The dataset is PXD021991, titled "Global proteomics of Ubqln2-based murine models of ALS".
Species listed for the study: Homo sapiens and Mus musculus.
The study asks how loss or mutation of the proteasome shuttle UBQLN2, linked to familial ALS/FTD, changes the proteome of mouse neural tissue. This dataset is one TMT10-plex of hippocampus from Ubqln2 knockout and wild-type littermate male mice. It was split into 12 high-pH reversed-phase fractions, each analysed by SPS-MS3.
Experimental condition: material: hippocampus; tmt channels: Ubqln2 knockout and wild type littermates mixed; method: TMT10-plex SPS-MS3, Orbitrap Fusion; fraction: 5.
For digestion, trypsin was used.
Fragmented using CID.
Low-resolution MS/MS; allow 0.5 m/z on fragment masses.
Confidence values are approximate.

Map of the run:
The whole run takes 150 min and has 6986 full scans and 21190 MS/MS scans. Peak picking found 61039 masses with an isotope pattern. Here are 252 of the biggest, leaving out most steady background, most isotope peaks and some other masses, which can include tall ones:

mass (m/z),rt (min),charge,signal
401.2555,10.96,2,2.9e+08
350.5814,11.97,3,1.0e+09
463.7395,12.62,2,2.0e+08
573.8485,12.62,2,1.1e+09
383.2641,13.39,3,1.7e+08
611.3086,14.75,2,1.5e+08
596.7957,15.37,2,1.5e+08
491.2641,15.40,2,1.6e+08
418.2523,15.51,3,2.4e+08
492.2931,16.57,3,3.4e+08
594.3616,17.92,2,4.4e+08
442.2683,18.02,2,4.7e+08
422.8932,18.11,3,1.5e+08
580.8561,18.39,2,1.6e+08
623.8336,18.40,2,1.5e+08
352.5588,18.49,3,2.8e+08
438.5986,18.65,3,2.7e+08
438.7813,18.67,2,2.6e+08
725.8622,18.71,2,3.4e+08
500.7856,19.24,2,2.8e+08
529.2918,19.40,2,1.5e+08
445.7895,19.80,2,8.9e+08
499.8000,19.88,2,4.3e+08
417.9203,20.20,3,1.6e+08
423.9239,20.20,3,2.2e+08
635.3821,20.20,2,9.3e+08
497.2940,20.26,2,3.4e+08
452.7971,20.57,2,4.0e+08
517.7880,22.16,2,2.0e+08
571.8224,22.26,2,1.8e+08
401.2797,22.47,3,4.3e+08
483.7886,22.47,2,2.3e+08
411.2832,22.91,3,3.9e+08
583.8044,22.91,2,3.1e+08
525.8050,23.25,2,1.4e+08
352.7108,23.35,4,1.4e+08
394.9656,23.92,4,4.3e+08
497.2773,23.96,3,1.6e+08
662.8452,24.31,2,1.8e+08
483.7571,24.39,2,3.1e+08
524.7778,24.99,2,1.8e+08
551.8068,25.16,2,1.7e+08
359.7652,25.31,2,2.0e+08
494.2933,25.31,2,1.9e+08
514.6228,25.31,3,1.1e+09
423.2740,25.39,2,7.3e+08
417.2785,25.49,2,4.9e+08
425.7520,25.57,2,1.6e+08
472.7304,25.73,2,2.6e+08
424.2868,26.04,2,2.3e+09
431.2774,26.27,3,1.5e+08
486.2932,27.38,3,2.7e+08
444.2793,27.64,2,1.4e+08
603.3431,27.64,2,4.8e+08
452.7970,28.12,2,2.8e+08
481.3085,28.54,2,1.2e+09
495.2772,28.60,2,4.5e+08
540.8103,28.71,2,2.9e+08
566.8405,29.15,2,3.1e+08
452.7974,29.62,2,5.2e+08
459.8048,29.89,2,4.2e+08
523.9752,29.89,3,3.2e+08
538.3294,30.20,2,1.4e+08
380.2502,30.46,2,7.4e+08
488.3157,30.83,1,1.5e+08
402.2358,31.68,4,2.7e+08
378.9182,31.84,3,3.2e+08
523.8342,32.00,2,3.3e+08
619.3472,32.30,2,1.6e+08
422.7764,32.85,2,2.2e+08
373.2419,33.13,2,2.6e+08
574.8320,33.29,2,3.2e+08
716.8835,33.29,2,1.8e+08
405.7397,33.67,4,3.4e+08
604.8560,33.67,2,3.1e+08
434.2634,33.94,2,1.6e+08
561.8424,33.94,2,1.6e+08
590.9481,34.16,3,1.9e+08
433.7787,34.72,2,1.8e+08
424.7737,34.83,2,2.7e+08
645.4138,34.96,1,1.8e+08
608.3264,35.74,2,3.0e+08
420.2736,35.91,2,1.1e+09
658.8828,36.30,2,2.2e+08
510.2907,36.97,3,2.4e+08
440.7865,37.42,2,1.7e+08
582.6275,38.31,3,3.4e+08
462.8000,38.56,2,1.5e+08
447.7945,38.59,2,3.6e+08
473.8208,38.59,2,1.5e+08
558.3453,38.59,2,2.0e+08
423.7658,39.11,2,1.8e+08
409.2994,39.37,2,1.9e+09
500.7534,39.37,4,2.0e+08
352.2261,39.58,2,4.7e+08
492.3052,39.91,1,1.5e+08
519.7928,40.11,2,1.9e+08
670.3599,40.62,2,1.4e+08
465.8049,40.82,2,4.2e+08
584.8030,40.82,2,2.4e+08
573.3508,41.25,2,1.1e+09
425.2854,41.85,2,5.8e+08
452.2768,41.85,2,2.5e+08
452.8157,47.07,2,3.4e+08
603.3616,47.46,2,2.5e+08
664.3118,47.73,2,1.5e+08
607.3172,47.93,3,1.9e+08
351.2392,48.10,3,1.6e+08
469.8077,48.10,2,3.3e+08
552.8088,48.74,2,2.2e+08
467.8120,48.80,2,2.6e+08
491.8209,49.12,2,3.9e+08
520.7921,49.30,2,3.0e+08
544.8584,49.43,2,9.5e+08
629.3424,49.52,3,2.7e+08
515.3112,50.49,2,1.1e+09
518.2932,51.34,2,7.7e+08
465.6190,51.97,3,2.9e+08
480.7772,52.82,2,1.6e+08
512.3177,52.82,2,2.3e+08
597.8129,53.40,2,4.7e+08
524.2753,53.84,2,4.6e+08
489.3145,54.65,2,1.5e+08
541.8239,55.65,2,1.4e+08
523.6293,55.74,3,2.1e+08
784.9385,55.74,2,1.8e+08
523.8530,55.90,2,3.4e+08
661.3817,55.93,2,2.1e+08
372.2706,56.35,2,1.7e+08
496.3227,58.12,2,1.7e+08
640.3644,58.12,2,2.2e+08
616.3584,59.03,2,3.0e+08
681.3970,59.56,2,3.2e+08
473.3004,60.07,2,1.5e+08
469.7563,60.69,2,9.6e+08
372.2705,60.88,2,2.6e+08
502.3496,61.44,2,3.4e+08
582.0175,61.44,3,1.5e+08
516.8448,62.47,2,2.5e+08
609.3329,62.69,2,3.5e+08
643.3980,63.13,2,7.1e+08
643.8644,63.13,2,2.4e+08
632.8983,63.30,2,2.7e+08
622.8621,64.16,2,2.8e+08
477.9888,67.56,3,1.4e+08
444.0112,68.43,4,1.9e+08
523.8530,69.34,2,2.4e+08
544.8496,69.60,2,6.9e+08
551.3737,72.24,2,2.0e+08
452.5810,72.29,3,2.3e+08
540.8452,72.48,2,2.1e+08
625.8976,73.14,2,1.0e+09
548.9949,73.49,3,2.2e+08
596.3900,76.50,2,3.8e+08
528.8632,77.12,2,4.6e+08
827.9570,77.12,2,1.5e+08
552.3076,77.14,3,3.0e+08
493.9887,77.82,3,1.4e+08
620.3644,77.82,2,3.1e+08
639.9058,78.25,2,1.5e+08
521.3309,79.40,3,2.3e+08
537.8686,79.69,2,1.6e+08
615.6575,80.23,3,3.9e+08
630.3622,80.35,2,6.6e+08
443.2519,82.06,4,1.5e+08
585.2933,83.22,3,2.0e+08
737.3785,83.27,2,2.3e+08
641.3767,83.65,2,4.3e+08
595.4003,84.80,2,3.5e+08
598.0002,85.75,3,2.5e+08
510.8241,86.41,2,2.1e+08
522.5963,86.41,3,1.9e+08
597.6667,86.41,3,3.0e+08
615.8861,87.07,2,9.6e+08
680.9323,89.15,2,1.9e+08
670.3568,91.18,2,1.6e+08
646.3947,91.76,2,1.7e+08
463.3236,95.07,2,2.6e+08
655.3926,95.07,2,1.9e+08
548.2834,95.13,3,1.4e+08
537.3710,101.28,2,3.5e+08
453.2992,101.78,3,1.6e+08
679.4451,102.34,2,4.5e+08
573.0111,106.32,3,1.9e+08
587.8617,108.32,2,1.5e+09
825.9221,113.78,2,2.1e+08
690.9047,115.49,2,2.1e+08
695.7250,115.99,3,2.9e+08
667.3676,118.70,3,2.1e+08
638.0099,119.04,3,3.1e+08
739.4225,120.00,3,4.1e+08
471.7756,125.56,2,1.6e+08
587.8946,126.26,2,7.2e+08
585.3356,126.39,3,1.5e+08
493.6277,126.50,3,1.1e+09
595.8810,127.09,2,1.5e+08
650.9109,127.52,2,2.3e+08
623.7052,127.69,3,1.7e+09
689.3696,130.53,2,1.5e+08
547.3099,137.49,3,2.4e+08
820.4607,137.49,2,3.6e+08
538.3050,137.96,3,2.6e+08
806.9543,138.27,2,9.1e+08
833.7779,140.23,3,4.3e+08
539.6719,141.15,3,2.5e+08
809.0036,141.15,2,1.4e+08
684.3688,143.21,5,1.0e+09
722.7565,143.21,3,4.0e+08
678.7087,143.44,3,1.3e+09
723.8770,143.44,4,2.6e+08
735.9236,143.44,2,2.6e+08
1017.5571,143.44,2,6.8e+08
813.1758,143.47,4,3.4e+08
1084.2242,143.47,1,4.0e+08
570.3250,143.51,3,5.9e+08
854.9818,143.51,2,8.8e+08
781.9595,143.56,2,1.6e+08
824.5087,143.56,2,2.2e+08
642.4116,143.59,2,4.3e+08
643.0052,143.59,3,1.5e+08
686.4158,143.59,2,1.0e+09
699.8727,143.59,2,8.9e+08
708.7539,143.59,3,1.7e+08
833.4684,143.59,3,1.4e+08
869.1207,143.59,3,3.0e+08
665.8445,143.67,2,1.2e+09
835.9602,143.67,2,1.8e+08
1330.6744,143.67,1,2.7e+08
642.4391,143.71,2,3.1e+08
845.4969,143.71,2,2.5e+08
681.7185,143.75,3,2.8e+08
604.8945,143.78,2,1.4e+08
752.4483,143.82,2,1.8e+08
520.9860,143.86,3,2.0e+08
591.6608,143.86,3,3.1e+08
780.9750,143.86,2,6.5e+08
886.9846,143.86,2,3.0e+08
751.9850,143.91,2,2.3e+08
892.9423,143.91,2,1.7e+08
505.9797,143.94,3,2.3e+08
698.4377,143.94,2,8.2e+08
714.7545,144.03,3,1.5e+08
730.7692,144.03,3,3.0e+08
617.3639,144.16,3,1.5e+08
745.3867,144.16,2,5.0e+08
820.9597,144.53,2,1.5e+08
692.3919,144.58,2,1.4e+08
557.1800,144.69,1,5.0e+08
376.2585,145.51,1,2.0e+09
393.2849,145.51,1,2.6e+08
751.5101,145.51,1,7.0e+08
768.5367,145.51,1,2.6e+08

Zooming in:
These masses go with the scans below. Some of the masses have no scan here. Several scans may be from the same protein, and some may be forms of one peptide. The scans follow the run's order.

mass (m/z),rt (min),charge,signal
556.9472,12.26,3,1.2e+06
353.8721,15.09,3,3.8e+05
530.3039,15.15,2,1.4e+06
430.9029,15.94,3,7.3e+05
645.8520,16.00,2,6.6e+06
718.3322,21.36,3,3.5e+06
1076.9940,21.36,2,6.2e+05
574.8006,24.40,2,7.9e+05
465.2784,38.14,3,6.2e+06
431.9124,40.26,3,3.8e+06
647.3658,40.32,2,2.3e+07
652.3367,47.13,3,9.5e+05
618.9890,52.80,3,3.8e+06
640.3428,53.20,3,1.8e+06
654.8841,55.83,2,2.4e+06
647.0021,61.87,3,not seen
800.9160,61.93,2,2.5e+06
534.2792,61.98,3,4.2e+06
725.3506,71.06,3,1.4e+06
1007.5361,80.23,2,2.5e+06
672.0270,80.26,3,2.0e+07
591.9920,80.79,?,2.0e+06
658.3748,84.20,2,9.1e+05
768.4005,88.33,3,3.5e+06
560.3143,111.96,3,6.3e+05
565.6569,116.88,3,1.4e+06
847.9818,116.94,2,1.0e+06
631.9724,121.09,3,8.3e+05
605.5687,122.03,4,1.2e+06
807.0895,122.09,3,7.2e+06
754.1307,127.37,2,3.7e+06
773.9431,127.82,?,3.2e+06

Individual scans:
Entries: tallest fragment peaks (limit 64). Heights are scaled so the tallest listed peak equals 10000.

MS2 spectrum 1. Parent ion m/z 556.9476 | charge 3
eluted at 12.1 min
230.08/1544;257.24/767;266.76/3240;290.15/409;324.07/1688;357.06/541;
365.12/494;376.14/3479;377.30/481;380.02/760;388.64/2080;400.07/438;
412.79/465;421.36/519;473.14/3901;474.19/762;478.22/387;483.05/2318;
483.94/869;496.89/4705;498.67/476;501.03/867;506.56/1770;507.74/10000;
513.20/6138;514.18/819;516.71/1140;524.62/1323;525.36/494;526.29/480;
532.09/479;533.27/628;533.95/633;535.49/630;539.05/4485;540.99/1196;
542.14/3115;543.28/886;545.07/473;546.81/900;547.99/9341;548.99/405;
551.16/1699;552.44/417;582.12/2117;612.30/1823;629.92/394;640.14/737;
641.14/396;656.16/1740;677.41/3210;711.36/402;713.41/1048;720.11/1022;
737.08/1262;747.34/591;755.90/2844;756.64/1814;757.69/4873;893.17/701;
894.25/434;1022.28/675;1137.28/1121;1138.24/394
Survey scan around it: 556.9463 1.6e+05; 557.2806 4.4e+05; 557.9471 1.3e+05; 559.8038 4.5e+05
Interpreted peaks:
| m/z | ion |
|---|---|
| 376.14 | y(1)+ +K(+229.16) |
| 532.09 | y(2)+ +R |
| 266.76 | y(2)++ |
| 324.07 | y(3)++ +D |
| 388.64 | y(4)++ +E |
| 496.89 | y(6)++ +SE |
| 640.14 | y(9)++ +SAE |
| 547.99 | b(3)+ +(+229.16)-C(+57.02)SA |
| 677.41 | b(4)+ +E |
| 893.17 | b(6)+ +SE |
| 1022.28 | b(7)+ +E |
| 1137.28 | b(8)+ +D |
| 551.16 | prec-H2O+++ |
| 377.30 | y(1)+ iso1 |
| 548.99 | b(3)+ iso1 |
| 894.25 | b(6)+ iso1 |
| 1138.24 | b(8)+ iso1 |
Peptide call: (+229.16)-C(+57.02)SAESEEDRK(+229.16) (80%)
Protein: Semaphorin-6D (Sema6d, Q76KF0), if the peptide is right

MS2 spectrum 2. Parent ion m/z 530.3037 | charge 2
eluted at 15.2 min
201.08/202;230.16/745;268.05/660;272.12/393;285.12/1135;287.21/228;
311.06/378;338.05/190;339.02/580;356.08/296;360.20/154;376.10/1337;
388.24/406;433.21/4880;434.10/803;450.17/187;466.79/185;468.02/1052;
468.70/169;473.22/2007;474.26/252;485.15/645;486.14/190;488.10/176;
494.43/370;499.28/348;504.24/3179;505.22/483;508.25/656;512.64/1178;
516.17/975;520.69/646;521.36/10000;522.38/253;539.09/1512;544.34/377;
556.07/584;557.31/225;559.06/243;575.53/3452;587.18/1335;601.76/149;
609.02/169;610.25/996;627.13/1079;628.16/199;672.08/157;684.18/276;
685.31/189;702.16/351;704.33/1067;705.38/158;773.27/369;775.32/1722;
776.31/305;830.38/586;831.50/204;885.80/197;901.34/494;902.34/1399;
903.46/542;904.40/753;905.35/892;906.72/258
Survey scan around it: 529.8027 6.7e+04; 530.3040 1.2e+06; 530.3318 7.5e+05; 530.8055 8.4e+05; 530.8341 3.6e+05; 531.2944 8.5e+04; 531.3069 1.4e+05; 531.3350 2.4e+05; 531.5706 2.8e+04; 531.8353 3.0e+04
Interpreted peaks:
| m/z | ion |
|---|---|
| 376.10 | y(1)+ +K(+229.16) |
| 433.21 | y(2)+ +G |
| 504.24 | y(3)+ +A |
| 575.53 | y(4)+ +A |
| 704.33 | y(5)+ +E |
| 775.32 | y(6)+ +A |
| 388.24 | y(6)++ |
| 285.12 | b(3)+ +QGV |
| 356.08 | b(4)+ +A |
| 485.15 | b(5)+ +E |
| 556.07 | b(6)+ +A |
| 627.13 | b(7)+ +A |
| 684.18 | b(8)+ +G |
| 268.05 | b(3)-NH3+ |
| 339.02 | b(4)-NH3+ |
| 468.02 | b(5)-NH3+ |
| 539.09 | b(6)-NH3+ |
| 610.25 | b(7)-NH3+ |
| 521.36 | prec-H2O++ |
| 434.10 | y(2)+ iso1 |
| 505.22 | y(3)+ iso1 |
| 628.16 | b(7)+ iso1 |
| 705.38 | y(5)+ iso1 |
| 776.31 | y(6)+ iso1 |
Peptide call: QGVAEAAGK(+229.16) (99%)
Protein: Alpha-synuclein (Snca, O55042)

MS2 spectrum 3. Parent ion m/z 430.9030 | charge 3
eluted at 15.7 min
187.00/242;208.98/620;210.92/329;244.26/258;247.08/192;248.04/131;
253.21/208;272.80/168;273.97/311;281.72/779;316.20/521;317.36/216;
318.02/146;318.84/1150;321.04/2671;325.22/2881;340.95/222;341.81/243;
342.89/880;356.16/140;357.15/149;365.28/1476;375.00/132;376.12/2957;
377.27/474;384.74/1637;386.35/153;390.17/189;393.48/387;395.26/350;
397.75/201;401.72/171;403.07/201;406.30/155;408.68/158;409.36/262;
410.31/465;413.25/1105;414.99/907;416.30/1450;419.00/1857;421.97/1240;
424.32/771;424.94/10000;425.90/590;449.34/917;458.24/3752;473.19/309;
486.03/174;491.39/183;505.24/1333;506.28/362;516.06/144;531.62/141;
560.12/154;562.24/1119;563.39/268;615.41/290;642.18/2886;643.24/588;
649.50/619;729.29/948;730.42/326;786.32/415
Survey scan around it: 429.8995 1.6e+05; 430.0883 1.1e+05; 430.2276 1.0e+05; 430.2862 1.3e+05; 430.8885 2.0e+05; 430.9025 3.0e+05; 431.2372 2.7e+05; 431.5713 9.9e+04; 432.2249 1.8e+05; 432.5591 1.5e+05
Interpreted peaks:
| m/z | ion |
|---|---|
| 376.12 | y(1)+ +K(+229.16) |
| 505.24 | y(2)+ +E |
| 562.24 | y(3)+ +G |
| 649.50 | y(4)+ +S |
| 325.22 | y(4)++ |
| 416.30 | b(2)+ +(+229.16)-GE |
| 642.18 | b(4)+ +PE |
| 729.29 | b(5)+ +S |
| 365.28 | b(5)++ |
| 786.32 | b(6)+ +G |
| 458.24 | b(7)++ +E |
| 384.74 | b(6)-H2O++ |
| 449.34 | b(7)-H2O++ |
| 424.94 | prec-H2O+++ |
| 377.27 | y(1)+ iso1 |
| 506.28 | y(2)+ iso1 |
| 563.39 | y(3)+ iso1 |
| 643.24 | b(4)+ iso1 |
| 730.42 | b(5)+ iso1 |
Peptide call: (+229.16)-GEPESGEK(+229.16) (99%)
Protein: Heterochromatin protein 1-binding protein 3 (Hp1bp3, Q3TEA8)

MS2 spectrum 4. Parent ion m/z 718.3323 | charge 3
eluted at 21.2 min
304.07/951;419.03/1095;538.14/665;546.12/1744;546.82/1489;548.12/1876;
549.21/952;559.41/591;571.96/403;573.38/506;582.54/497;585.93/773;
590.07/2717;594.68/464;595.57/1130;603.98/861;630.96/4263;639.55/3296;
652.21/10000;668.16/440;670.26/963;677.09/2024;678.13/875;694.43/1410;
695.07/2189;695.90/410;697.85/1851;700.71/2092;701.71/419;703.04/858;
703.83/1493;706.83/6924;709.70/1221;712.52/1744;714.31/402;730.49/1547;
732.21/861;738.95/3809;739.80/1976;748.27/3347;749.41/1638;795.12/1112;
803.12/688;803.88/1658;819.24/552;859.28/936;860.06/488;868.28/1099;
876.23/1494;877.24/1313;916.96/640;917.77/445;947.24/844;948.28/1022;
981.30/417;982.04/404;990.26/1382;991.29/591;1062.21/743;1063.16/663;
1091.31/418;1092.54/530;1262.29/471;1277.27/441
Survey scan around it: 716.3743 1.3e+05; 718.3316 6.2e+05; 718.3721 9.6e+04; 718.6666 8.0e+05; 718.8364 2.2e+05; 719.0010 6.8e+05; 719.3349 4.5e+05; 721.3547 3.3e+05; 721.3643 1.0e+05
Interpreted peaks:
| m/z | ion |
|---|---|
| 304.07 | y(2)+ +ER |
| 419.03 | y(3)+ +D |
| 548.12 | y(4)+ +E |
| 677.09 | y(5)+ +E |
| 748.27 | y(6)+ +A |
| 947.24 | y(8)+ +AQ |
| 1062.21 | y(9)+ +D |
| 732.21 | b(5)+ |
| 819.24 | b(6)+ +S |
| 1091.31 | b(9)+ +GNT |
| 546.12 | b(9)++ |
| 603.98 | b(10)++ +D |
| 703.83 | b(12)++ +AQ |
| 738.95 | b(13)++ +A |
| 803.88 | b(14)++ +E |
| 868.28 | b(15)++ +E |
| 714.31 | b(5)-H2O+ |
| 594.68 | b(10)-H2O++ |
| 694.43 | b(12)-H2O++ |
| 639.55 | b(11)++ or y(11)++ |
| 876.23 | y(7)+ or b(7)+ |
| 990.26 | b(8)+ or b(17)++ |
| 712.52 | prec-H2O+++ |
| 678.13 | y(5)+ iso1 |
| 749.41 | y(6)+ iso1 |
Peptide call: (+229.16)-QLSSSSGNTDAQAEEDER (99%)
Protein: CAP-Gly domain-containing linker protein 1 (Clip1, Q922J3)

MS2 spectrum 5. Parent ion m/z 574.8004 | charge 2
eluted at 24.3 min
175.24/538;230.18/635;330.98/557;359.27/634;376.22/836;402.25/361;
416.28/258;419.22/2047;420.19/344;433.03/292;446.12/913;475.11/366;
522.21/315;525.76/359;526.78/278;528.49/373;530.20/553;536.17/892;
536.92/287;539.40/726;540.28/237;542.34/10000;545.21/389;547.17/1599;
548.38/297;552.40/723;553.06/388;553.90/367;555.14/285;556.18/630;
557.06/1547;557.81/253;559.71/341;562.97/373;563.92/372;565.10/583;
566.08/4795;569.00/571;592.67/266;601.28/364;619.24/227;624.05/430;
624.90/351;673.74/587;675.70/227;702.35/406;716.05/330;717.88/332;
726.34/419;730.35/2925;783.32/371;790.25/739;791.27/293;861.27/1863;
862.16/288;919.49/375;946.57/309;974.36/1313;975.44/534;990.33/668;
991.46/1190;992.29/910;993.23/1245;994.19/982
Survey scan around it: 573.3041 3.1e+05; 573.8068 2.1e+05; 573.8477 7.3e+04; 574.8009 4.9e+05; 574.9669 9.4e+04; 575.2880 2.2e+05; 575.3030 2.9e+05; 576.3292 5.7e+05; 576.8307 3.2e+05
Interpreted peaks:
| m/z | ion |
|---|---|
| 175.24 | y(1)+ +R |
| 419.22 | y(3)+ +MI |
| 619.24 | y(5)+ +AE |
| 790.25 | y(7)+ +GN |
| 359.27 | b(1)+ +(+229.16)-E |
| 416.28 | b(2)+ +G |
| 730.35 | b(5)+ +NAE |
| 861.27 | b(6)+ +M |
| 974.36 | b(7)+ +I |
| 402.25 | y(3)-NH3+ |
| 566.08 | prec-H2O++ |
| 420.19 | y(3)+ iso1 |
| 791.27 | y(7)+ iso1 |
| 862.16 | b(6)+ iso1 |
| 975.44 | b(7)+ iso1 |
Peptide call: (+229.16)-EGNAEMIR (98%)
Protein: LisH domain-containing protein ARMC9 (Armc9, Q9D2I5)

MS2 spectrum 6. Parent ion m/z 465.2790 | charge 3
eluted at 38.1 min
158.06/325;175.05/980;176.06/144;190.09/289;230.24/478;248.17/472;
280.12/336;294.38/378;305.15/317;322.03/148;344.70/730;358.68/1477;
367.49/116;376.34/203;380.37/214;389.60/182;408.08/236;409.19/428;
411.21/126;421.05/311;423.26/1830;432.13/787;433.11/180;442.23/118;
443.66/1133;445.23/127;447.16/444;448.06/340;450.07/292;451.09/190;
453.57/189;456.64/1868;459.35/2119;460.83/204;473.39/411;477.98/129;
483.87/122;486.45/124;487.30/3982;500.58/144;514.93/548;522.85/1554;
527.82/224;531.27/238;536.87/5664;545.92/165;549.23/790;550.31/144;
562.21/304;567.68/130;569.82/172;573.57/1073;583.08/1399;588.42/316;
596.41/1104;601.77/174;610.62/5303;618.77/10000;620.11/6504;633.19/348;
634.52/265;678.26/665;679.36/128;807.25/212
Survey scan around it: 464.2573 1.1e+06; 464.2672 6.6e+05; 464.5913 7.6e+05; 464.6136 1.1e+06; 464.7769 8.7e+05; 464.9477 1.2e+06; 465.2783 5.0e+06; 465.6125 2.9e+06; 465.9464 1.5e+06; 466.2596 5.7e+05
Interpreted peaks:
| m/z | ion |
|---|---|
| 175.05 | y(1)+ +R |
| 421.05 | y(3)+ +VF |
| 549.23 | y(4)+ +Q |
| 678.26 | y(5)+ +E |
| 807.25 | y(6)+ +E |
| 358.68 | b(2)++ +(+229.16)-K(+229.16)E |
| 423.26 | b(3)++ +E |
| 487.30 | b(4)++ +Q |
| 536.87 | b(5)++ +V |
| 610.62 | b(6)++ +F |
| 158.06 | y(1)-NH3+ |
| 305.15 | y(2)-NH3+ |
| 459.35 | prec-H2O+++ |
| 550.31 | y(4)+ iso1 |
| 679.36 | y(5)+ iso1 |
Peptide call: (+229.16)-K(+229.16)EEQVFR (99%)
Protein: Unconventional myosin-Va (Myo5a, Q99104)

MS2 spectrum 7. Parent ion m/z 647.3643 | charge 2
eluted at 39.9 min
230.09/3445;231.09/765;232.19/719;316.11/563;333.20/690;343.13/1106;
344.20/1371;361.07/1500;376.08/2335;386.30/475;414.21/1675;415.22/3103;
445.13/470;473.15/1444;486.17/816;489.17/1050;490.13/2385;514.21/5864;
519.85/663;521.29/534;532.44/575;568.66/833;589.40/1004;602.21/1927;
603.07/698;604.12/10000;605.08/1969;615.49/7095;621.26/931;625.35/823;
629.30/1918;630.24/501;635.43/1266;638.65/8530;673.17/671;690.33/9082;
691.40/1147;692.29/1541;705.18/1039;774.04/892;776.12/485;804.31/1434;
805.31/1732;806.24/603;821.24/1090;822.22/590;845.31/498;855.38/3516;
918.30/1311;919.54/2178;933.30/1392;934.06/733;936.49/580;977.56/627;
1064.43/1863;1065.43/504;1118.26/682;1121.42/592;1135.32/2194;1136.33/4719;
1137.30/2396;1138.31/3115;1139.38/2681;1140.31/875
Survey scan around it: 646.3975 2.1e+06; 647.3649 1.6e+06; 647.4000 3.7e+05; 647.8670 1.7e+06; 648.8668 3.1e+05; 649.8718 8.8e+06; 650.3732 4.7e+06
Interpreted peaks:
| m/z | ion |
|---|---|
| 376.08 | y(1)+ +K(+229.16) |
| 490.13 | y(2)+ +N |
| 690.33 | y(4)+ +TV |
| 805.31 | y(5)+ +D |
| 933.30 | y(6)+ +Q |
| 361.07 | b(1)+ +(+229.16)-M |
| 489.17 | b(2)+ +Q |
| 604.12 | b(3)+ +D |
| 705.18 | b(4)+ +T |
| 804.31 | b(5)+ +V |
| 918.30 | b(6)+ +N |
| 473.15 | y(2)-NH3+ |
| 333.20 | a(1)+ |
| 638.65 | prec-H2O++ |
| 605.08 | b(3)+ iso1 |
| 691.40 | y(4)+ iso1 |
| 806.24 | y(5)+ iso1 |
Peptide call: (+229.16)-MQDTVNK(+229.16) (99%)
Protein: CAP-Gly domain-containing linker protein 1 (Clip1, Q922J3)

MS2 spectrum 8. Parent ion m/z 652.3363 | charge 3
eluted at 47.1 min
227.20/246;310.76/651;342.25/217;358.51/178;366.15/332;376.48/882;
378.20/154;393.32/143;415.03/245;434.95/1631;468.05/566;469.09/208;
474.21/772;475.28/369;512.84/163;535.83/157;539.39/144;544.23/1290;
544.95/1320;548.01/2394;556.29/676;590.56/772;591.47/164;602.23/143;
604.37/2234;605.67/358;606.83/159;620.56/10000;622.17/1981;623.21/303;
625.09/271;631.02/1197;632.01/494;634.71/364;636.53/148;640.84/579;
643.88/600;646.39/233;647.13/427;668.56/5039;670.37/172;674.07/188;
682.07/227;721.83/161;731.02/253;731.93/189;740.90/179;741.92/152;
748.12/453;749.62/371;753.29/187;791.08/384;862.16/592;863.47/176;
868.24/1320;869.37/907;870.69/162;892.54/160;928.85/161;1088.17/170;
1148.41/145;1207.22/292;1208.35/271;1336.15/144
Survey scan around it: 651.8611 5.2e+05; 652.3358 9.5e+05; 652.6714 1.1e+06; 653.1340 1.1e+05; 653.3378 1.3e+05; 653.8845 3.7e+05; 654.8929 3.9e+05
Interpreted peaks:
| m/z | ion |
|---|---|
| 376.48 | y(1)+ +K(+229.16) |
| 620.56 | y(3)+ +PM(+15.99) |
| 310.76 | y(3)++ |
| 544.23 | y(7)++ |
| 474.21 | b(2)+ +(+229.16)-ED |
| 682.07 | b(4)+ +AH |
| 868.24 | b(6)+ +AD |
| 434.95 | b(6)++ |
| 548.01 | b(8)++ +PE |
| 604.37 | b(9)++ +I |
| 668.56 | b(10)++ +Q |
| 646.39 | prec-H2O+++ |
| 869.37 | b(6)+ iso1 |
Peptide call: (+229.16)-EDAHADPEIQPM(+15.99)K(+229.16) (99%)
Protein: Neuronal cell adhesion molecule (Nrcam, Q810U4)

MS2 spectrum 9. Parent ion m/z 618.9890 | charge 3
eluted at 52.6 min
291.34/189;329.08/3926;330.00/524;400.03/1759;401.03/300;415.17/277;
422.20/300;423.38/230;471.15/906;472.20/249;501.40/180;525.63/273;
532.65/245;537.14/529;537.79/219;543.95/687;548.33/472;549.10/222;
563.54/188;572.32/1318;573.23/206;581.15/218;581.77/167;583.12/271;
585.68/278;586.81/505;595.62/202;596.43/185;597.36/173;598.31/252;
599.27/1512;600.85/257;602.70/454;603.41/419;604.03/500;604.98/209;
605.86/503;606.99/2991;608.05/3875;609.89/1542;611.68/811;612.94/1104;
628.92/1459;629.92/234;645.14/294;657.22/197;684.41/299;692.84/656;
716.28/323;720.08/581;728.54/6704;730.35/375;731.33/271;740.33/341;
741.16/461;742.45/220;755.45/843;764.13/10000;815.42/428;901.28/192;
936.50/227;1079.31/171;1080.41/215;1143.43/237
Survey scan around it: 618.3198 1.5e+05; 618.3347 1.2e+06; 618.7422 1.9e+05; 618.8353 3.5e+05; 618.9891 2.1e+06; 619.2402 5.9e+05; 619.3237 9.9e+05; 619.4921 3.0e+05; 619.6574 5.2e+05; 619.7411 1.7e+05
Interpreted peaks:
| m/z | ion |
|---|---|
| 329.08 | y(3)+ +PGR |
| 400.03 | y(4)+ +A |
| 471.15 | y(5)+ +A |
| 599.27 | y(6)+ +Q |
| 1143.43 | b(9)+ |
| 572.32 | b(9)++ |
| 628.92 | b(10)++ +L |
| 692.84 | b(11)++ +Q |
| 728.54 | b(12)++ +A |
| 764.13 | b(13)++ or y(15)++ |
| 612.94 | prec-H2O+++ |
| 401.03 | y(4)+ iso1 |
| 472.20 | y(5)+ iso1 |
Peptide call: (+229.16)-VQAEDEANGLQAAPGR (90%)
Protein: CAP-Gly domain-containing linker protein 1 (Clip1, Q922J3)

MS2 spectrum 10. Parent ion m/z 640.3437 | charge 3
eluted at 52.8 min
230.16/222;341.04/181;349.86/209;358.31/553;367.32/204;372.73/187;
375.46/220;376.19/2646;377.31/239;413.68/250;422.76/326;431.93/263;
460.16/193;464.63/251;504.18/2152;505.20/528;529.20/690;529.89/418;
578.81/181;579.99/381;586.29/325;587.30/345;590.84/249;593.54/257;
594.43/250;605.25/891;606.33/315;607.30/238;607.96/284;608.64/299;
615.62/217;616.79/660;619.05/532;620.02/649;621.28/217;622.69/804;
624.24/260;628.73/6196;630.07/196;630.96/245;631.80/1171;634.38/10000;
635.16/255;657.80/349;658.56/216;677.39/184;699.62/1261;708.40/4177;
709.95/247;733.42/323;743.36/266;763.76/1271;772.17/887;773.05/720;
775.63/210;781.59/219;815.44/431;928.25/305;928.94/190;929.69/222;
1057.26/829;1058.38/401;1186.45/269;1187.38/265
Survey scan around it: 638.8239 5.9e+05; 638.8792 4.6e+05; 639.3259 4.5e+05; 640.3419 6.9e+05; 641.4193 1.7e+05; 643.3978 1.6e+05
Interpreted peaks:
| m/z | ion |
|---|---|
| 376.19 | y(1)+ +K(+229.16) |
| 504.18 | y(2)+ +Q |
| 605.25 | y(3)+ +T |
| 733.42 | y(4)+ +Q |
| 781.59 | y(12)++ |
| 586.29 | b(3)+ +(+229.16)-QVE |
| 815.44 | b(6)+ +DGG |
| 464.63 | b(7)++ +L |
| 1057.26 | b(8)+ +E |
| 529.20 | b(8)++ |
| 1186.45 | b(9)+ +E |
| 657.80 | b(10)++ +Q |
| 708.40 | b(11)++ +T |
| 587.30 | y(3)-H2O+ |
| 763.76 | b(12)-H2O++ or b(12)-NH3++ |
| 772.17 | b(12)++ or y(12)-H2O++ |
| 634.38 | prec-H2O+++ |
| 377.31 | y(1)+ iso1 |
| 505.20 | y(2)+ iso1 |
| 606.33 | y(3)+ iso1 |
| 1058.38 | b(8)+ iso1 |
Peptide call: (+229.16)-QVEDGGLEEQTQK(+229.16) (99%)
Protein: MICAL-like protein 1 (Micall1, Q8BGT6)

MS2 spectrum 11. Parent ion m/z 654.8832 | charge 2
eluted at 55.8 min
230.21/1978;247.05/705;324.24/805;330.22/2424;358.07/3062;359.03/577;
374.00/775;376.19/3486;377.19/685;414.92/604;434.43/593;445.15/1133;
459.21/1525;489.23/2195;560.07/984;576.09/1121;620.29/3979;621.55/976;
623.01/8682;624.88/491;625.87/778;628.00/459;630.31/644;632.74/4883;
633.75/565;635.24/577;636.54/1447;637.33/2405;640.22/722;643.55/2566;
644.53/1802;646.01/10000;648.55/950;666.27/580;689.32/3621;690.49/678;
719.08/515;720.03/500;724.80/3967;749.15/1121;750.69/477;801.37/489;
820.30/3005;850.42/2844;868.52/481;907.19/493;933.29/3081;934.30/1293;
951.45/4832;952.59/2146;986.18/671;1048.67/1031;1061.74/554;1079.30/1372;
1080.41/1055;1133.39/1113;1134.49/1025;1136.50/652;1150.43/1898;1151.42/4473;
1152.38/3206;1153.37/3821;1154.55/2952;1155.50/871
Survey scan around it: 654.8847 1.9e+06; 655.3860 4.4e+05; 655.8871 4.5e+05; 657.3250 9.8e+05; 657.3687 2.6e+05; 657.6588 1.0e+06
Interpreted peaks:
| m/z | ion |
|---|---|
| 376.19 | y(1)+ +K(+229.16) |
| 489.23 | y(2)+ +L |
| 620.29 | y(3)+ +M |
| 850.42 | y(5)+ +TE |
| 951.45 | y(6)+ +T |
| 358.07 | b(1)+ +(+229.16)-Q |
| 459.21 | b(2)+ +T |
| 689.32 | b(4)+ +TE |
| 820.30 | b(5)+ +M |
| 933.29 | b(6)+ +L |
| 330.22 | a(1)+ |
| 646.01 | prec-H2O++ |
| 359.03 | b(1)+ iso1 |
| 377.19 | y(1)+ iso1 |
| 690.49 | b(4)+ iso1 |
| 934.30 | b(6)+ iso1 |
| 952.59 | y(6)+ iso1 |
Peptide call: (+229.16)-QTTEMLK(+229.16) (99%)
Protein: RanBP-type and C3HC4-type zinc finger-containing protein 1 (Rbck1, Q9WUB0)

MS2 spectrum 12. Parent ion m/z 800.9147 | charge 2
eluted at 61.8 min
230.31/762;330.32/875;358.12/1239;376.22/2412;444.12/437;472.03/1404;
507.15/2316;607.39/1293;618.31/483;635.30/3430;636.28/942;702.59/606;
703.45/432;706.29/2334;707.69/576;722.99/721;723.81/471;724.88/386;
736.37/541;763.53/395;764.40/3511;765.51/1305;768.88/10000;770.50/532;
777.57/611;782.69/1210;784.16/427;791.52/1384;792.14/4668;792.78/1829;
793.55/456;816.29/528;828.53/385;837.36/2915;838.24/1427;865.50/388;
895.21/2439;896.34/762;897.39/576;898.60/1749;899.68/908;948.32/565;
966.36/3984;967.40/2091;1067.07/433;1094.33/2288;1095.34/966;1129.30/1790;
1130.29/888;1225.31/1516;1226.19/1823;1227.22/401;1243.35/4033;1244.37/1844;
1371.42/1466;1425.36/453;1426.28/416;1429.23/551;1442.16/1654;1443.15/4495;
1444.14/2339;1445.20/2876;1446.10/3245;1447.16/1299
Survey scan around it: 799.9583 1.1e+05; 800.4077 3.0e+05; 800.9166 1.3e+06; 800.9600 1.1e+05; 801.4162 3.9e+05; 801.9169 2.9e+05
Interpreted peaks:
| m/z | ion |
|---|---|
| 376.22 | y(1)+ +K(+229.16) |
| 507.15 | y(2)+ +M |
| 706.29 | y(4)+ +AQ |
| 837.36 | y(5)+ +M |
| 966.36 | y(6)+ +E |
| 1129.30 | y(7)+ +Y |
| 1243.35 | y(8)+ +N |
| 358.12 | b(1)+ +(+229.16)-Q |
| 472.03 | b(2)+ +N |
| 764.40 | b(4)+ +YE |
| 895.21 | b(5)+ +M |
| 1094.33 | b(7)+ +AQ |
| 1225.31 | b(8)+ +M |
| 444.12 | a(2)+ |
| 607.39 | a(3)+ |
| 736.37 | a(4)+ |
| 635.30 | y(3)+ or b(3)+ |
| 792.14 | prec-H2O++ |
| 765.51 | b(4)+ iso1 |
| 838.24 | y(5)+ iso1 |
| 896.34 | b(5)+ iso1 |
| 967.40 | y(6)+ iso1 |
| 1095.34 | b(7)+ iso1 |
| 1130.29 | y(7)+ iso1 |
| 1244.37 | y(8)+ iso1 |
Peptide call: (+229.16)-QNYEMAQMK(+229.16) (99%)
Protein: Liprin-alpha-2 (Ppfia2, Q8BSS9)

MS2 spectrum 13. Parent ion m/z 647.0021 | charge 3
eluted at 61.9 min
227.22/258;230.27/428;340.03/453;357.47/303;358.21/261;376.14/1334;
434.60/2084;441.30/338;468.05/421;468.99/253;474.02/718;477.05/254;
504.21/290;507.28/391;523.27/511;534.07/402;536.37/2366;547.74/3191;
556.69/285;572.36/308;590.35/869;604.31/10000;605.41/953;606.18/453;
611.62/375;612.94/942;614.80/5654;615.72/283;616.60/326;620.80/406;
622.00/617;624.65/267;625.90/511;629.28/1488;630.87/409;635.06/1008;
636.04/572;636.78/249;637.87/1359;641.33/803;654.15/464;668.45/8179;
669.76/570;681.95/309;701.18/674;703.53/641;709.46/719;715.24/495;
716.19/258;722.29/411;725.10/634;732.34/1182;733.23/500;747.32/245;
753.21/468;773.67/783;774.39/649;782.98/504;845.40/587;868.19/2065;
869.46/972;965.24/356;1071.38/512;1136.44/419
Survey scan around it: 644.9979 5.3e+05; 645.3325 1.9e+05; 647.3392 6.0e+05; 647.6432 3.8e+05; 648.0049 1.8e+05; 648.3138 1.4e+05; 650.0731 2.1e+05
Against scan 8, this peptide measures about 16.00 Da lighter. Recurring here: that scan's b(6)+, b(6)++, b(8)++, b(10)++ and y(1)+. Shifted by that mass, divided by the ion's charge: that scan's y(3)+ to 604.31, y(7)++ to 536.37.
Interpreted peaks:
| m/z | ion |
|---|---|
| 376.14 | y(1)+ +K(+229.16) |
| 507.28 | y(2)+ +M |
| 604.31 | y(3)+ +P |
| 732.34 | y(4)+ +Q |
| 845.40 | y(5)+ +I |
| 536.37 | y(7)++ +PE |
| 629.28 | y(9)++ +AD |
| 753.21 | b(5)+ |
| 868.19 | b(6)+ +D |
| 434.60 | b(6)++ |
| 547.74 | b(8)++ +PE |
| 668.45 | b(10)++ +IQ |
| 605.41 | y(3)+ iso1 |
Peptide call: (+229.16)-EDAHADPEIQPMK(+229.16) (99%)
Protein: Neuronal cell adhesion molecule (Nrcam, Q810U4)

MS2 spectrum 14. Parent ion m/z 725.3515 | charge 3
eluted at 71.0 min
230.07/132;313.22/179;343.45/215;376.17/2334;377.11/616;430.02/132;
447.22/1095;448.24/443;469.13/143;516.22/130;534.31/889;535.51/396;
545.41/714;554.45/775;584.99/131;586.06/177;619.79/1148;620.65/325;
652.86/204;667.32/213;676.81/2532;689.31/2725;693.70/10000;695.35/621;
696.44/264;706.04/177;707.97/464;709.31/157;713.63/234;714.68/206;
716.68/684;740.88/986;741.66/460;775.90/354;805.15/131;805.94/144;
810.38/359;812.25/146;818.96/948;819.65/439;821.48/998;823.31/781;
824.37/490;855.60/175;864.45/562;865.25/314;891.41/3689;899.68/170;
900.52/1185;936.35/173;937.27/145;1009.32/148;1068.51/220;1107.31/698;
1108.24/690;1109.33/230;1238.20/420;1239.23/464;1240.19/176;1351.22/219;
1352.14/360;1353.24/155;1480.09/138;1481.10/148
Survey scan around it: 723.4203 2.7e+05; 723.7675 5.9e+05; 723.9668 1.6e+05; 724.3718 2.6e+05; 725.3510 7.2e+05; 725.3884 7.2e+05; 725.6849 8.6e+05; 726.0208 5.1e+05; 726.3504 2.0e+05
Interpreted peaks:
| m/z | ion |
|---|---|
| 376.17 | y(1)+ +K(+229.16) |
| 447.22 | y(2)+ +A |
| 534.31 | y(3)+ +S |
| 823.31 | y(5)+ +EC(+57.02) |
| 1107.31 | b(9)+ |
| 554.45 | b(9)++ |
| 619.79 | b(10)++ +M |
| 676.81 | b(11)++ +I |
| 740.88 | b(12)++ +E |
| 864.45 | b(14)++ +C(+57.02)S |
| 667.32 | b(11)-H2O++ |
| 377.11 | y(1)+ iso1 |
| 448.24 | y(2)+ iso1 |
| 535.51 | y(3)+ iso1 |
| 824.37 | y(5)+ iso1 |
Peptide call: (+229.16)-ESTSGDDSVMIEC(+57.02)SAK(+229.16) (99%)
Protein: Heat shock 70 kDa protein 14 (Hspa14, Q99M31)

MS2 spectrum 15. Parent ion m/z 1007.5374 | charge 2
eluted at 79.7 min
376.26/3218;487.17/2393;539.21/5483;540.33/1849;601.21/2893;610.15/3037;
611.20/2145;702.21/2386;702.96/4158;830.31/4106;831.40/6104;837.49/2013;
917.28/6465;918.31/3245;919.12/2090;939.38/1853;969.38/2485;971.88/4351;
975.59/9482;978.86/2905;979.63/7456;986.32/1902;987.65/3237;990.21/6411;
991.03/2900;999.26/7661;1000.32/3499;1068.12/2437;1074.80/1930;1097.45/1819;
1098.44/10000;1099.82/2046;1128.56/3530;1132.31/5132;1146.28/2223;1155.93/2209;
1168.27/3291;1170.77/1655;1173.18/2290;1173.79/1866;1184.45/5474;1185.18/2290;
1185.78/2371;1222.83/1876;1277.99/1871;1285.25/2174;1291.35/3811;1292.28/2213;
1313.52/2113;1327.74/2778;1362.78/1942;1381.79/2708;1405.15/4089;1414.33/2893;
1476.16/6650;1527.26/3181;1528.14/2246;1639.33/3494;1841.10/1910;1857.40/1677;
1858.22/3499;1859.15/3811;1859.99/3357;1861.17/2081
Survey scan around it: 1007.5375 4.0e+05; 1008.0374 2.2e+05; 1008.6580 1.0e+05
Interpreted peaks:
| m/z | ion |
|---|---|
| 376.26 | y(1)+ +K(+229.16) |
| 539.21 | y(2)+ +Y |
| 610.15 | y(3)+ +A |
| 837.49 | y(5)+ +NL |
| 1097.45 | y(7)+ +PY |
| 1184.45 | y(8)+ +S |
| 487.17 | b(2)+ +(+229.16)-QE |
| 601.21 | b(3)+ +N |
| 702.21 | b(4)+ +T |
| 830.31 | b(5)+ +Q |
| 917.28 | b(6)+ +S |
| 1291.35 | b(9)+ +PYN |
| 986.32 | a(7)+ |
| 999.26 | prec-NH3++ |
| 540.33 | y(2)+ iso1 |
| 918.31 | b(6)+ iso1 |
| 1292.28 | b(9)+ iso1 |
Peptide call: (+229.16)-QENTQSPYNLAYK(+229.16) (99%)
Protein: Renin receptor (Atp6ap2, Q9CYN9)

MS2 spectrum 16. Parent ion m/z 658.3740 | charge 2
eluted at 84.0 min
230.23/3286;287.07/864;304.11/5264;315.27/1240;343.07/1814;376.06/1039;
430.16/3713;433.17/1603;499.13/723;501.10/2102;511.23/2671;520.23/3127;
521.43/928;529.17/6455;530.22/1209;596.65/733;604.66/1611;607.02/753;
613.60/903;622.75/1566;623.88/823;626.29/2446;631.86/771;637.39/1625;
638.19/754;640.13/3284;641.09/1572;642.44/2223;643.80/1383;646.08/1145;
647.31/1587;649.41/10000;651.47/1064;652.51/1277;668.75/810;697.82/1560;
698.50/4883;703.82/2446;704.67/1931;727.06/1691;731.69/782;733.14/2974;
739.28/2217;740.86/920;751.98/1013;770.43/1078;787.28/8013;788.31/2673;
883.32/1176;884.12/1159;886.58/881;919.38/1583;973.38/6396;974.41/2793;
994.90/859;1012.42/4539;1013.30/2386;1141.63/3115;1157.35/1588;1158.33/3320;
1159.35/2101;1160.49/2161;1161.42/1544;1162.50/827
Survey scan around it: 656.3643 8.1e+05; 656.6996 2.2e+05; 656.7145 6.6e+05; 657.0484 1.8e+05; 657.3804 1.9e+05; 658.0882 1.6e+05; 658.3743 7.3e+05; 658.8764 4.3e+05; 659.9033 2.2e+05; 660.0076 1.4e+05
Interpreted peaks:
| m/z | ion |
|---|---|
| 304.11 | y(2)+ +ER |
| 433.17 | y(3)+ +E |
| 520.23 | y(4)+ +S |
| 787.28 | y(7)+ +PLG |
| 886.58 | y(8)+ +V |
| 973.38 | y(9)+ +S |
| 343.07 | b(1)+ +(+229.16)-I |
| 430.16 | b(2)+ +S |
| 529.17 | b(3)+ +V |
| 626.29 | b(4)+ +P |
| 739.28 | b(5)+ +L |
| 883.32 | b(7)+ +GS |
| 1012.42 | b(8)+ +E |
| 1141.63 | b(9)+ +E |
| 287.07 | y(2)-NH3+ |
| 511.23 | b(3)-H2O+ |
| 315.27 | a(1)+ |
| 501.10 | a(3)+ |
| 649.41 | prec-H2O++ |
| 521.43 | y(4)+ iso1 |
| 530.22 | b(3)+ iso1 |
| 788.31 | y(7)+ iso1 |
| 974.41 | y(9)+ iso1 |
| 1013.30 | b(8)+ iso1 |
Peptide call: (+229.16)-ISVPLGSEER (99%)
Protein: Semaphorin-4B (Sema4b, Q62179)

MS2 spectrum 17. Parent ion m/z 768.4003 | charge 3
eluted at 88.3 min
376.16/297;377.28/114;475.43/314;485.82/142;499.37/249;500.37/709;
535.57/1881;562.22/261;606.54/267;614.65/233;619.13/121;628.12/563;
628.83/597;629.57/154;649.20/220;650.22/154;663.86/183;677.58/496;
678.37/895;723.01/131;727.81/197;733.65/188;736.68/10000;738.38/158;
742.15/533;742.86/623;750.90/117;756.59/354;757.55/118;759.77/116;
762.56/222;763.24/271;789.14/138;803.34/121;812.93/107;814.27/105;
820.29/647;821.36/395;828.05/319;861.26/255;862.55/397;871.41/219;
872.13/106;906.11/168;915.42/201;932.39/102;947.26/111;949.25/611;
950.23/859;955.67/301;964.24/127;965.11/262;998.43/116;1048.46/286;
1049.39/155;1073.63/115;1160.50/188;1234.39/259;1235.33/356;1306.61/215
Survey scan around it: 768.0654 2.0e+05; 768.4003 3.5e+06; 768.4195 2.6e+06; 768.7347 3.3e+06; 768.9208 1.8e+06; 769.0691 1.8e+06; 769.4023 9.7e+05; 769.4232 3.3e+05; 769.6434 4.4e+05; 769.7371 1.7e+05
Interpreted peaks:
| m/z | ion |
|---|---|
| 376.16 | y(1)+ +K(+229.16) |
| 562.22 | y(3)+ +SV |
| 649.20 | y(4)+ +S |
| 763.24 | y(5)+ +N |
| 820.29 | y(6)+ +G |
| 949.25 | y(7)+ +E |
| 1048.46 | y(8)+ +V |
| 1234.39 | y(9)+ +W |
| 861.26 | b(6)+ |
| 535.57 | b(8)++ +HA |
| 628.12 | b(9)++ +W |
| 742.15 | b(11)++ +VE |
| 871.41 | b(14)++ +GNS |
| 821.36 | y(6)+ iso1 |
| 1049.39 | y(8)+ iso1 |
Peptide call: (+229.16)-SGEVMQHAWVEGNSSVK(+229.16) (99%)
Protein: Diacylglycerol kinase gamma (Dgkg, Q91WG7)

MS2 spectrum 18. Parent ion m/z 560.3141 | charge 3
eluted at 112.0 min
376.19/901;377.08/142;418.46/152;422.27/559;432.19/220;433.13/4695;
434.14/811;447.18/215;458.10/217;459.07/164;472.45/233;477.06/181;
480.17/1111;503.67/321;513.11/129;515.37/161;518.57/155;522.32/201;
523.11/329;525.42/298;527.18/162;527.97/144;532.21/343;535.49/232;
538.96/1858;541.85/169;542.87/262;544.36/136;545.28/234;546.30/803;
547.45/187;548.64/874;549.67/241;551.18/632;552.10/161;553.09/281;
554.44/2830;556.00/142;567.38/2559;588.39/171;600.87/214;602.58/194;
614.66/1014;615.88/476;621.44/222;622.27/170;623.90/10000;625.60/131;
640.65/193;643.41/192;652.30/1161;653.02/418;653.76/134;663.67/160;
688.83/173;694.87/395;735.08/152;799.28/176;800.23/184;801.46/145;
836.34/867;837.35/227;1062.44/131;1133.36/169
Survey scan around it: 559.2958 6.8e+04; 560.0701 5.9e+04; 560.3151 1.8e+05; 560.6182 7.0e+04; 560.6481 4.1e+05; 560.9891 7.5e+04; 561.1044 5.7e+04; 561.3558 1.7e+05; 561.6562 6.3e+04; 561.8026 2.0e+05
Interpreted peaks:
| m/z | ion |
|---|---|
| 376.19 | y(1)+ +K(+229.16) |
| 433.13 | y(2)+ +G |
| 422.27 | y(6)++ |
| 836.34 | b(5)+ |
| 567.38 | b(8)++ +PEA |
| 623.90 | b(9)++ +L |
| 652.30 | b(10)++ +G |
| 614.66 | b(9)-H2O++ |
| 447.18 | a(2)+ |
| 546.30 | y(3)+ or y(8)++ |
| 554.44 | prec-H2O+++ |
| 377.08 | y(1)+ iso1 |
| 434.14 | y(2)+ iso1 |
| 837.35 | b(5)+ iso1 |
Peptide call: (+229.16)-MNLM(+15.99)TPEALGK(+229.16) (95%)
Protein: Exocyst complex component 8 (Exoc8, Q6PGF7)

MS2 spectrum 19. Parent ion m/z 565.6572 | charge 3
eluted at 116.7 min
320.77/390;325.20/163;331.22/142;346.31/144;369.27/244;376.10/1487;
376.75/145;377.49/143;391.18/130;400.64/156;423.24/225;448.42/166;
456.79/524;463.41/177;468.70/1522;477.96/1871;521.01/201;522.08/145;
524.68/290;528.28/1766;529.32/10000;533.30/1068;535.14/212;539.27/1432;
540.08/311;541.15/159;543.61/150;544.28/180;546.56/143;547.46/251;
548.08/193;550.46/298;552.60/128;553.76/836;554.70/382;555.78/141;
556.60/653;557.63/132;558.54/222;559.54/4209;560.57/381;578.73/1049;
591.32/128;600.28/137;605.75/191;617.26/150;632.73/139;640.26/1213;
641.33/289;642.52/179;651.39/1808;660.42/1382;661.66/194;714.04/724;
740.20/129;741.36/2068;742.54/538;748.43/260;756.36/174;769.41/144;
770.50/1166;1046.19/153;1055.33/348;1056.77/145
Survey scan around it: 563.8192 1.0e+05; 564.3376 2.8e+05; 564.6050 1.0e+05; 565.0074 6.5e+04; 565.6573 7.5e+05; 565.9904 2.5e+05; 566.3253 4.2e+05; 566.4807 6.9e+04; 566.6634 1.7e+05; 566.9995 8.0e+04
Interpreted peaks:
| m/z | ion |
|---|---|
| 376.10 | y(1)+ +K(+229.16) |
| 539.27 | y(2)+ +Y |
| 640.26 | y(3)+ +T |
| 320.77 | y(3)++ |
| 477.96 | y(6)++ +PGC(+57.02) |
| 535.14 | y(7)++ +D |
| 741.36 | b(5)+ |
| 1055.33 | b(8)+ +PGC(+57.02) |
| 528.28 | b(8)++ |
| 578.73 | b(9)++ +T |
| 660.42 | b(10)++ +Y |
| 468.70 | y(6)-H2O++ |
| 651.39 | b(10)-H2O++ |
| 559.54 | prec-H2O+++ |
| 540.08 | y(2)+ iso1 |
| 641.33 | y(3)+ iso1 |
| 742.54 | b(5)+ iso1 |
Peptide call: (+229.16)-ILIGDPGC(+57.02)TYK(+229.16) (99%)
Protein: Alpha-ketoglutarate-dependent dioxygenase FTO (Fto, Q8BGW1)

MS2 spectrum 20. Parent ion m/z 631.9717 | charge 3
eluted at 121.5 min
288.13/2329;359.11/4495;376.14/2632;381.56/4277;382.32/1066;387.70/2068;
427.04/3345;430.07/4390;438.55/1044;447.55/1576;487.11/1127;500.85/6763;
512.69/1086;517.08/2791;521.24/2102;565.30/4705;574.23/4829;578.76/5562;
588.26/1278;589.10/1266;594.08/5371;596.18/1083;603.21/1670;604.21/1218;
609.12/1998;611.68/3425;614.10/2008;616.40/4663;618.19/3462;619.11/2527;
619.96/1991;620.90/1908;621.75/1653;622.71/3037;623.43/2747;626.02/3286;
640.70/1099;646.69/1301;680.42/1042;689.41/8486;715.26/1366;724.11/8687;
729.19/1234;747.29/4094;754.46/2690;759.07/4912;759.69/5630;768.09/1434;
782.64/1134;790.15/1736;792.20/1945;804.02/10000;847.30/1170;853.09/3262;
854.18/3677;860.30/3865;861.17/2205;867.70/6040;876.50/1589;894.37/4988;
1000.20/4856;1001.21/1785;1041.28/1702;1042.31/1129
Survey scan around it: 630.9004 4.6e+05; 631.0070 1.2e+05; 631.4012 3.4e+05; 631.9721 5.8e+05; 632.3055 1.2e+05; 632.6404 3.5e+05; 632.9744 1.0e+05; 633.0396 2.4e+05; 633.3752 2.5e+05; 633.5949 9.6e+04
Interpreted peaks:
| m/z | ion |
|---|---|
| 288.13 | y(2)+ +LR |
| 359.11 | y(3)+ +A |
| 430.07 | y(4)+ +A |
| 517.08 | y(5)+ +S |
| 618.19 | y(6)+ +T |
| 747.29 | y(7)+ +E |
| 894.37 | y(8)+ +F |
| 447.55 | y(8)++ |
| 1041.28 | y(9)+ +F |
| 521.24 | y(9)++ |
| 853.09 | b(5)+ |
| 1000.20 | b(6)+ +F |
| 574.23 | b(7)++ +F |
| 689.41 | b(9)++ +ET |
| 804.02 | b(12)++ +SAA |
| 860.30 | b(13)++ +L |
| 565.30 | b(7)-H2O++ |
| 594.08 | a(3)+ |
| 626.02 | prec-H2O+++ |
| 1001.21 | b(6)+ iso1 |
| 1042.31 | y(9)+ iso1 |
Peptide call: (+229.16)-DYNC(+57.02)AFFETSAALR (99%)
Protein: GTP-binding protein Rit2 (Rit2, P70425)

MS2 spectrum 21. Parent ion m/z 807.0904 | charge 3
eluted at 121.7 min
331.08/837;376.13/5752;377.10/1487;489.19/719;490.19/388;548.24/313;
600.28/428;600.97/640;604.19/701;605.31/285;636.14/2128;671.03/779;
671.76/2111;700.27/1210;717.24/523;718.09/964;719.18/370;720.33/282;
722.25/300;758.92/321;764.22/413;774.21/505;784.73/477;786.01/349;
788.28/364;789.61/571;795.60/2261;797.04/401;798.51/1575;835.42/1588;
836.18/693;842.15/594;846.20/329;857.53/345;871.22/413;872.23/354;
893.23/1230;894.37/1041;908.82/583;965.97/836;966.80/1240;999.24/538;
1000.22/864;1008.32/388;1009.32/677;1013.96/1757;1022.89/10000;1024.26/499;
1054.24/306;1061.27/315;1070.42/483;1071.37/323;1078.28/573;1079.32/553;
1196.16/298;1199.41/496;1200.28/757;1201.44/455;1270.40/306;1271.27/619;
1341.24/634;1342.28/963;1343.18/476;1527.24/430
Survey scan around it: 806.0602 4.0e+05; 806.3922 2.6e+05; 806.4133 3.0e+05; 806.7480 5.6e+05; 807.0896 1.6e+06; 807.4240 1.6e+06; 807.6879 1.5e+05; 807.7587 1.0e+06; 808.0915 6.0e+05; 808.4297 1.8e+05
Interpreted peaks:
| m/z | ion |
|---|---|
| 376.13 | y(1)+ +K(+229.16) |
| 489.19 | y(2)+ +I |
| 604.19 | y(3)+ +D |
| 893.23 | y(6)+ +SSD |
| 1078.28 | y(8)+ +GQ |
| 331.08 | b(1)+ +(+229.16)-T |
| 871.22 | b(6)+ |
| 1070.42 | b(8)+ +QA |
| 1199.41 | b(9)+ +E |
| 600.28 | b(9)++ |
| 1270.40 | b(10)+ +A |
| 636.14 | b(10)++ |
| 671.76 | b(11)++ +A |
| 700.27 | b(12)++ +G |
| 965.97 | b(17)++ |
| 1022.89 | b(18)++ +I |
| 788.28 | y(5)-H2O+ |
| 798.51 | b(14)-H2O++ |
| 1013.96 | b(18)-NH3++ or b(18)-H2O++ |
| 377.10 | y(1)+ iso1 |
| 605.31 | y(3)+ iso1 |
| 1071.37 | b(8)+ iso1 |
Peptide call: (+229.16)-TPGSWLQAEAAGQSSDDIK(+229.16) (99%)
Protein: WAS/WASL-interacting protein family member 3 (Wipf3, P0C7L0)

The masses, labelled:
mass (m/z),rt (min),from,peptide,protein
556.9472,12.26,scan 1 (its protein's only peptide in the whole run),(+229.16)-C(+57.02)SAESEEDRK(+229.16) (uncertain),"Sema6d, if the peptide is right (rests on one peptide)"
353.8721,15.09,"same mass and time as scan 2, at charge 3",QGVAEAAGK(+229.16),Snca
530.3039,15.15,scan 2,QGVAEAAGK(+229.16),Snca
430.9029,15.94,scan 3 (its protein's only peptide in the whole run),(+229.16)-GEPESGEK(+229.16),Hp1bp3 (rests on one peptide)
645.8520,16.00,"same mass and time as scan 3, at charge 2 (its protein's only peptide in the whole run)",(+229.16)-GEPESGEK(+229.16),Hp1bp3 (rests on one peptide)
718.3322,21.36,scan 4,(+229.16)-QLSSSSGNTDAQAEEDER,Clip1
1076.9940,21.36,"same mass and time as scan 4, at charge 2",(+229.16)-QLSSSSGNTDAQAEEDER,Clip1
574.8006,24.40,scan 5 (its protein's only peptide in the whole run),(+229.16)-EGNAEMIR,Armc9 (rests on one peptide)
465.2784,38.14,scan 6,(+229.16)-K(+229.16)EEQVFR,Myo5a
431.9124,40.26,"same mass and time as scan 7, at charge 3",(+229.16)-MQDTVNK(+229.16),Clip1
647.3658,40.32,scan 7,(+229.16)-MQDTVNK(+229.16),Clip1
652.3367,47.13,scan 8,(+229.16)-EDAHADPEIQPM(+15.99)K(+229.16),Nrcam
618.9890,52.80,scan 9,(+229.16)-VQAEDEANGLQAAPGR,Clip1
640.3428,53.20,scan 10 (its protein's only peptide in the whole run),(+229.16)-QVEDGGLEEQTQK(+229.16),Micall1 (rests on one peptide)
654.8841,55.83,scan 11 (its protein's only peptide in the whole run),(+229.16)-QTTEMLK(+229.16),Rbck1 (rests on one peptide)
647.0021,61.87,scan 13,(+229.16)-EDAHADPEIQPMK(+229.16),Nrcam
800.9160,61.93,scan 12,(+229.16)-QNYEMAQMK(+229.16),Ppfia2
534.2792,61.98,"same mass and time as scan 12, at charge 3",(+229.16)-QNYEMAQMK(+229.16),Ppfia2
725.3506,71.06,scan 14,(+229.16)-ESTSGDDSVMIEC(+57.02)SAK(+229.16),Hspa14
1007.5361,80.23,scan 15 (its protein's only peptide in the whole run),(+229.16)-QENTQSPYNLAYK(+229.16),Atp6ap2 (rests on one peptide)
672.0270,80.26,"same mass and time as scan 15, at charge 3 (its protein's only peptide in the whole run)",(+229.16)-QENTQSPYNLAYK(+229.16),Atp6ap2 (rests on one peptide)
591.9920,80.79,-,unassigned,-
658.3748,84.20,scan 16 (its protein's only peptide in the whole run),(+229.16)-ISVPLGSEER,Sema4b (rests on one peptide)
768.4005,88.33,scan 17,(+229.16)-SGEVMQHAWVEGNSSVK(+229.16),Dgkg
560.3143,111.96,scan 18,(+229.16)-MNLM(+15.99)TPEALGK(+229.16),Exoc8
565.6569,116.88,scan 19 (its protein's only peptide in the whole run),(+229.16)-ILIGDPGC(+57.02)TYK(+229.16),Fto (rests on one peptide)
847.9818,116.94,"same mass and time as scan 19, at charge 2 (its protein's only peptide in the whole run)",(+229.16)-ILIGDPGC(+57.02)TYK(+229.16),Fto (rests on one peptide)
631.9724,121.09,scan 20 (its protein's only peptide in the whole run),(+229.16)-DYNC(+57.02)AFFETSAALR,Rit2 (rests on one peptide)
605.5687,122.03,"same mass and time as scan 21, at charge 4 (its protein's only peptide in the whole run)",(+229.16)-TPGSWLQAEAAGQSSDDIK(+229.16),Wipf3 (rests on one peptide)
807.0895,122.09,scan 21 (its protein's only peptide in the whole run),(+229.16)-TPGSWLQAEAAGQSSDDIK(+229.16),Wipf3 (rests on one peptide)
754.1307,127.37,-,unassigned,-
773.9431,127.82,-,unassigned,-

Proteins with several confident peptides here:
- Scans 4, 7 and 9: 3 peptides of CAP-Gly domain-containing linker protein 1 (Clip1, Q922J3). These scans cover residues 128-143, 827-833 and 1253-1270 of its 1391 residues.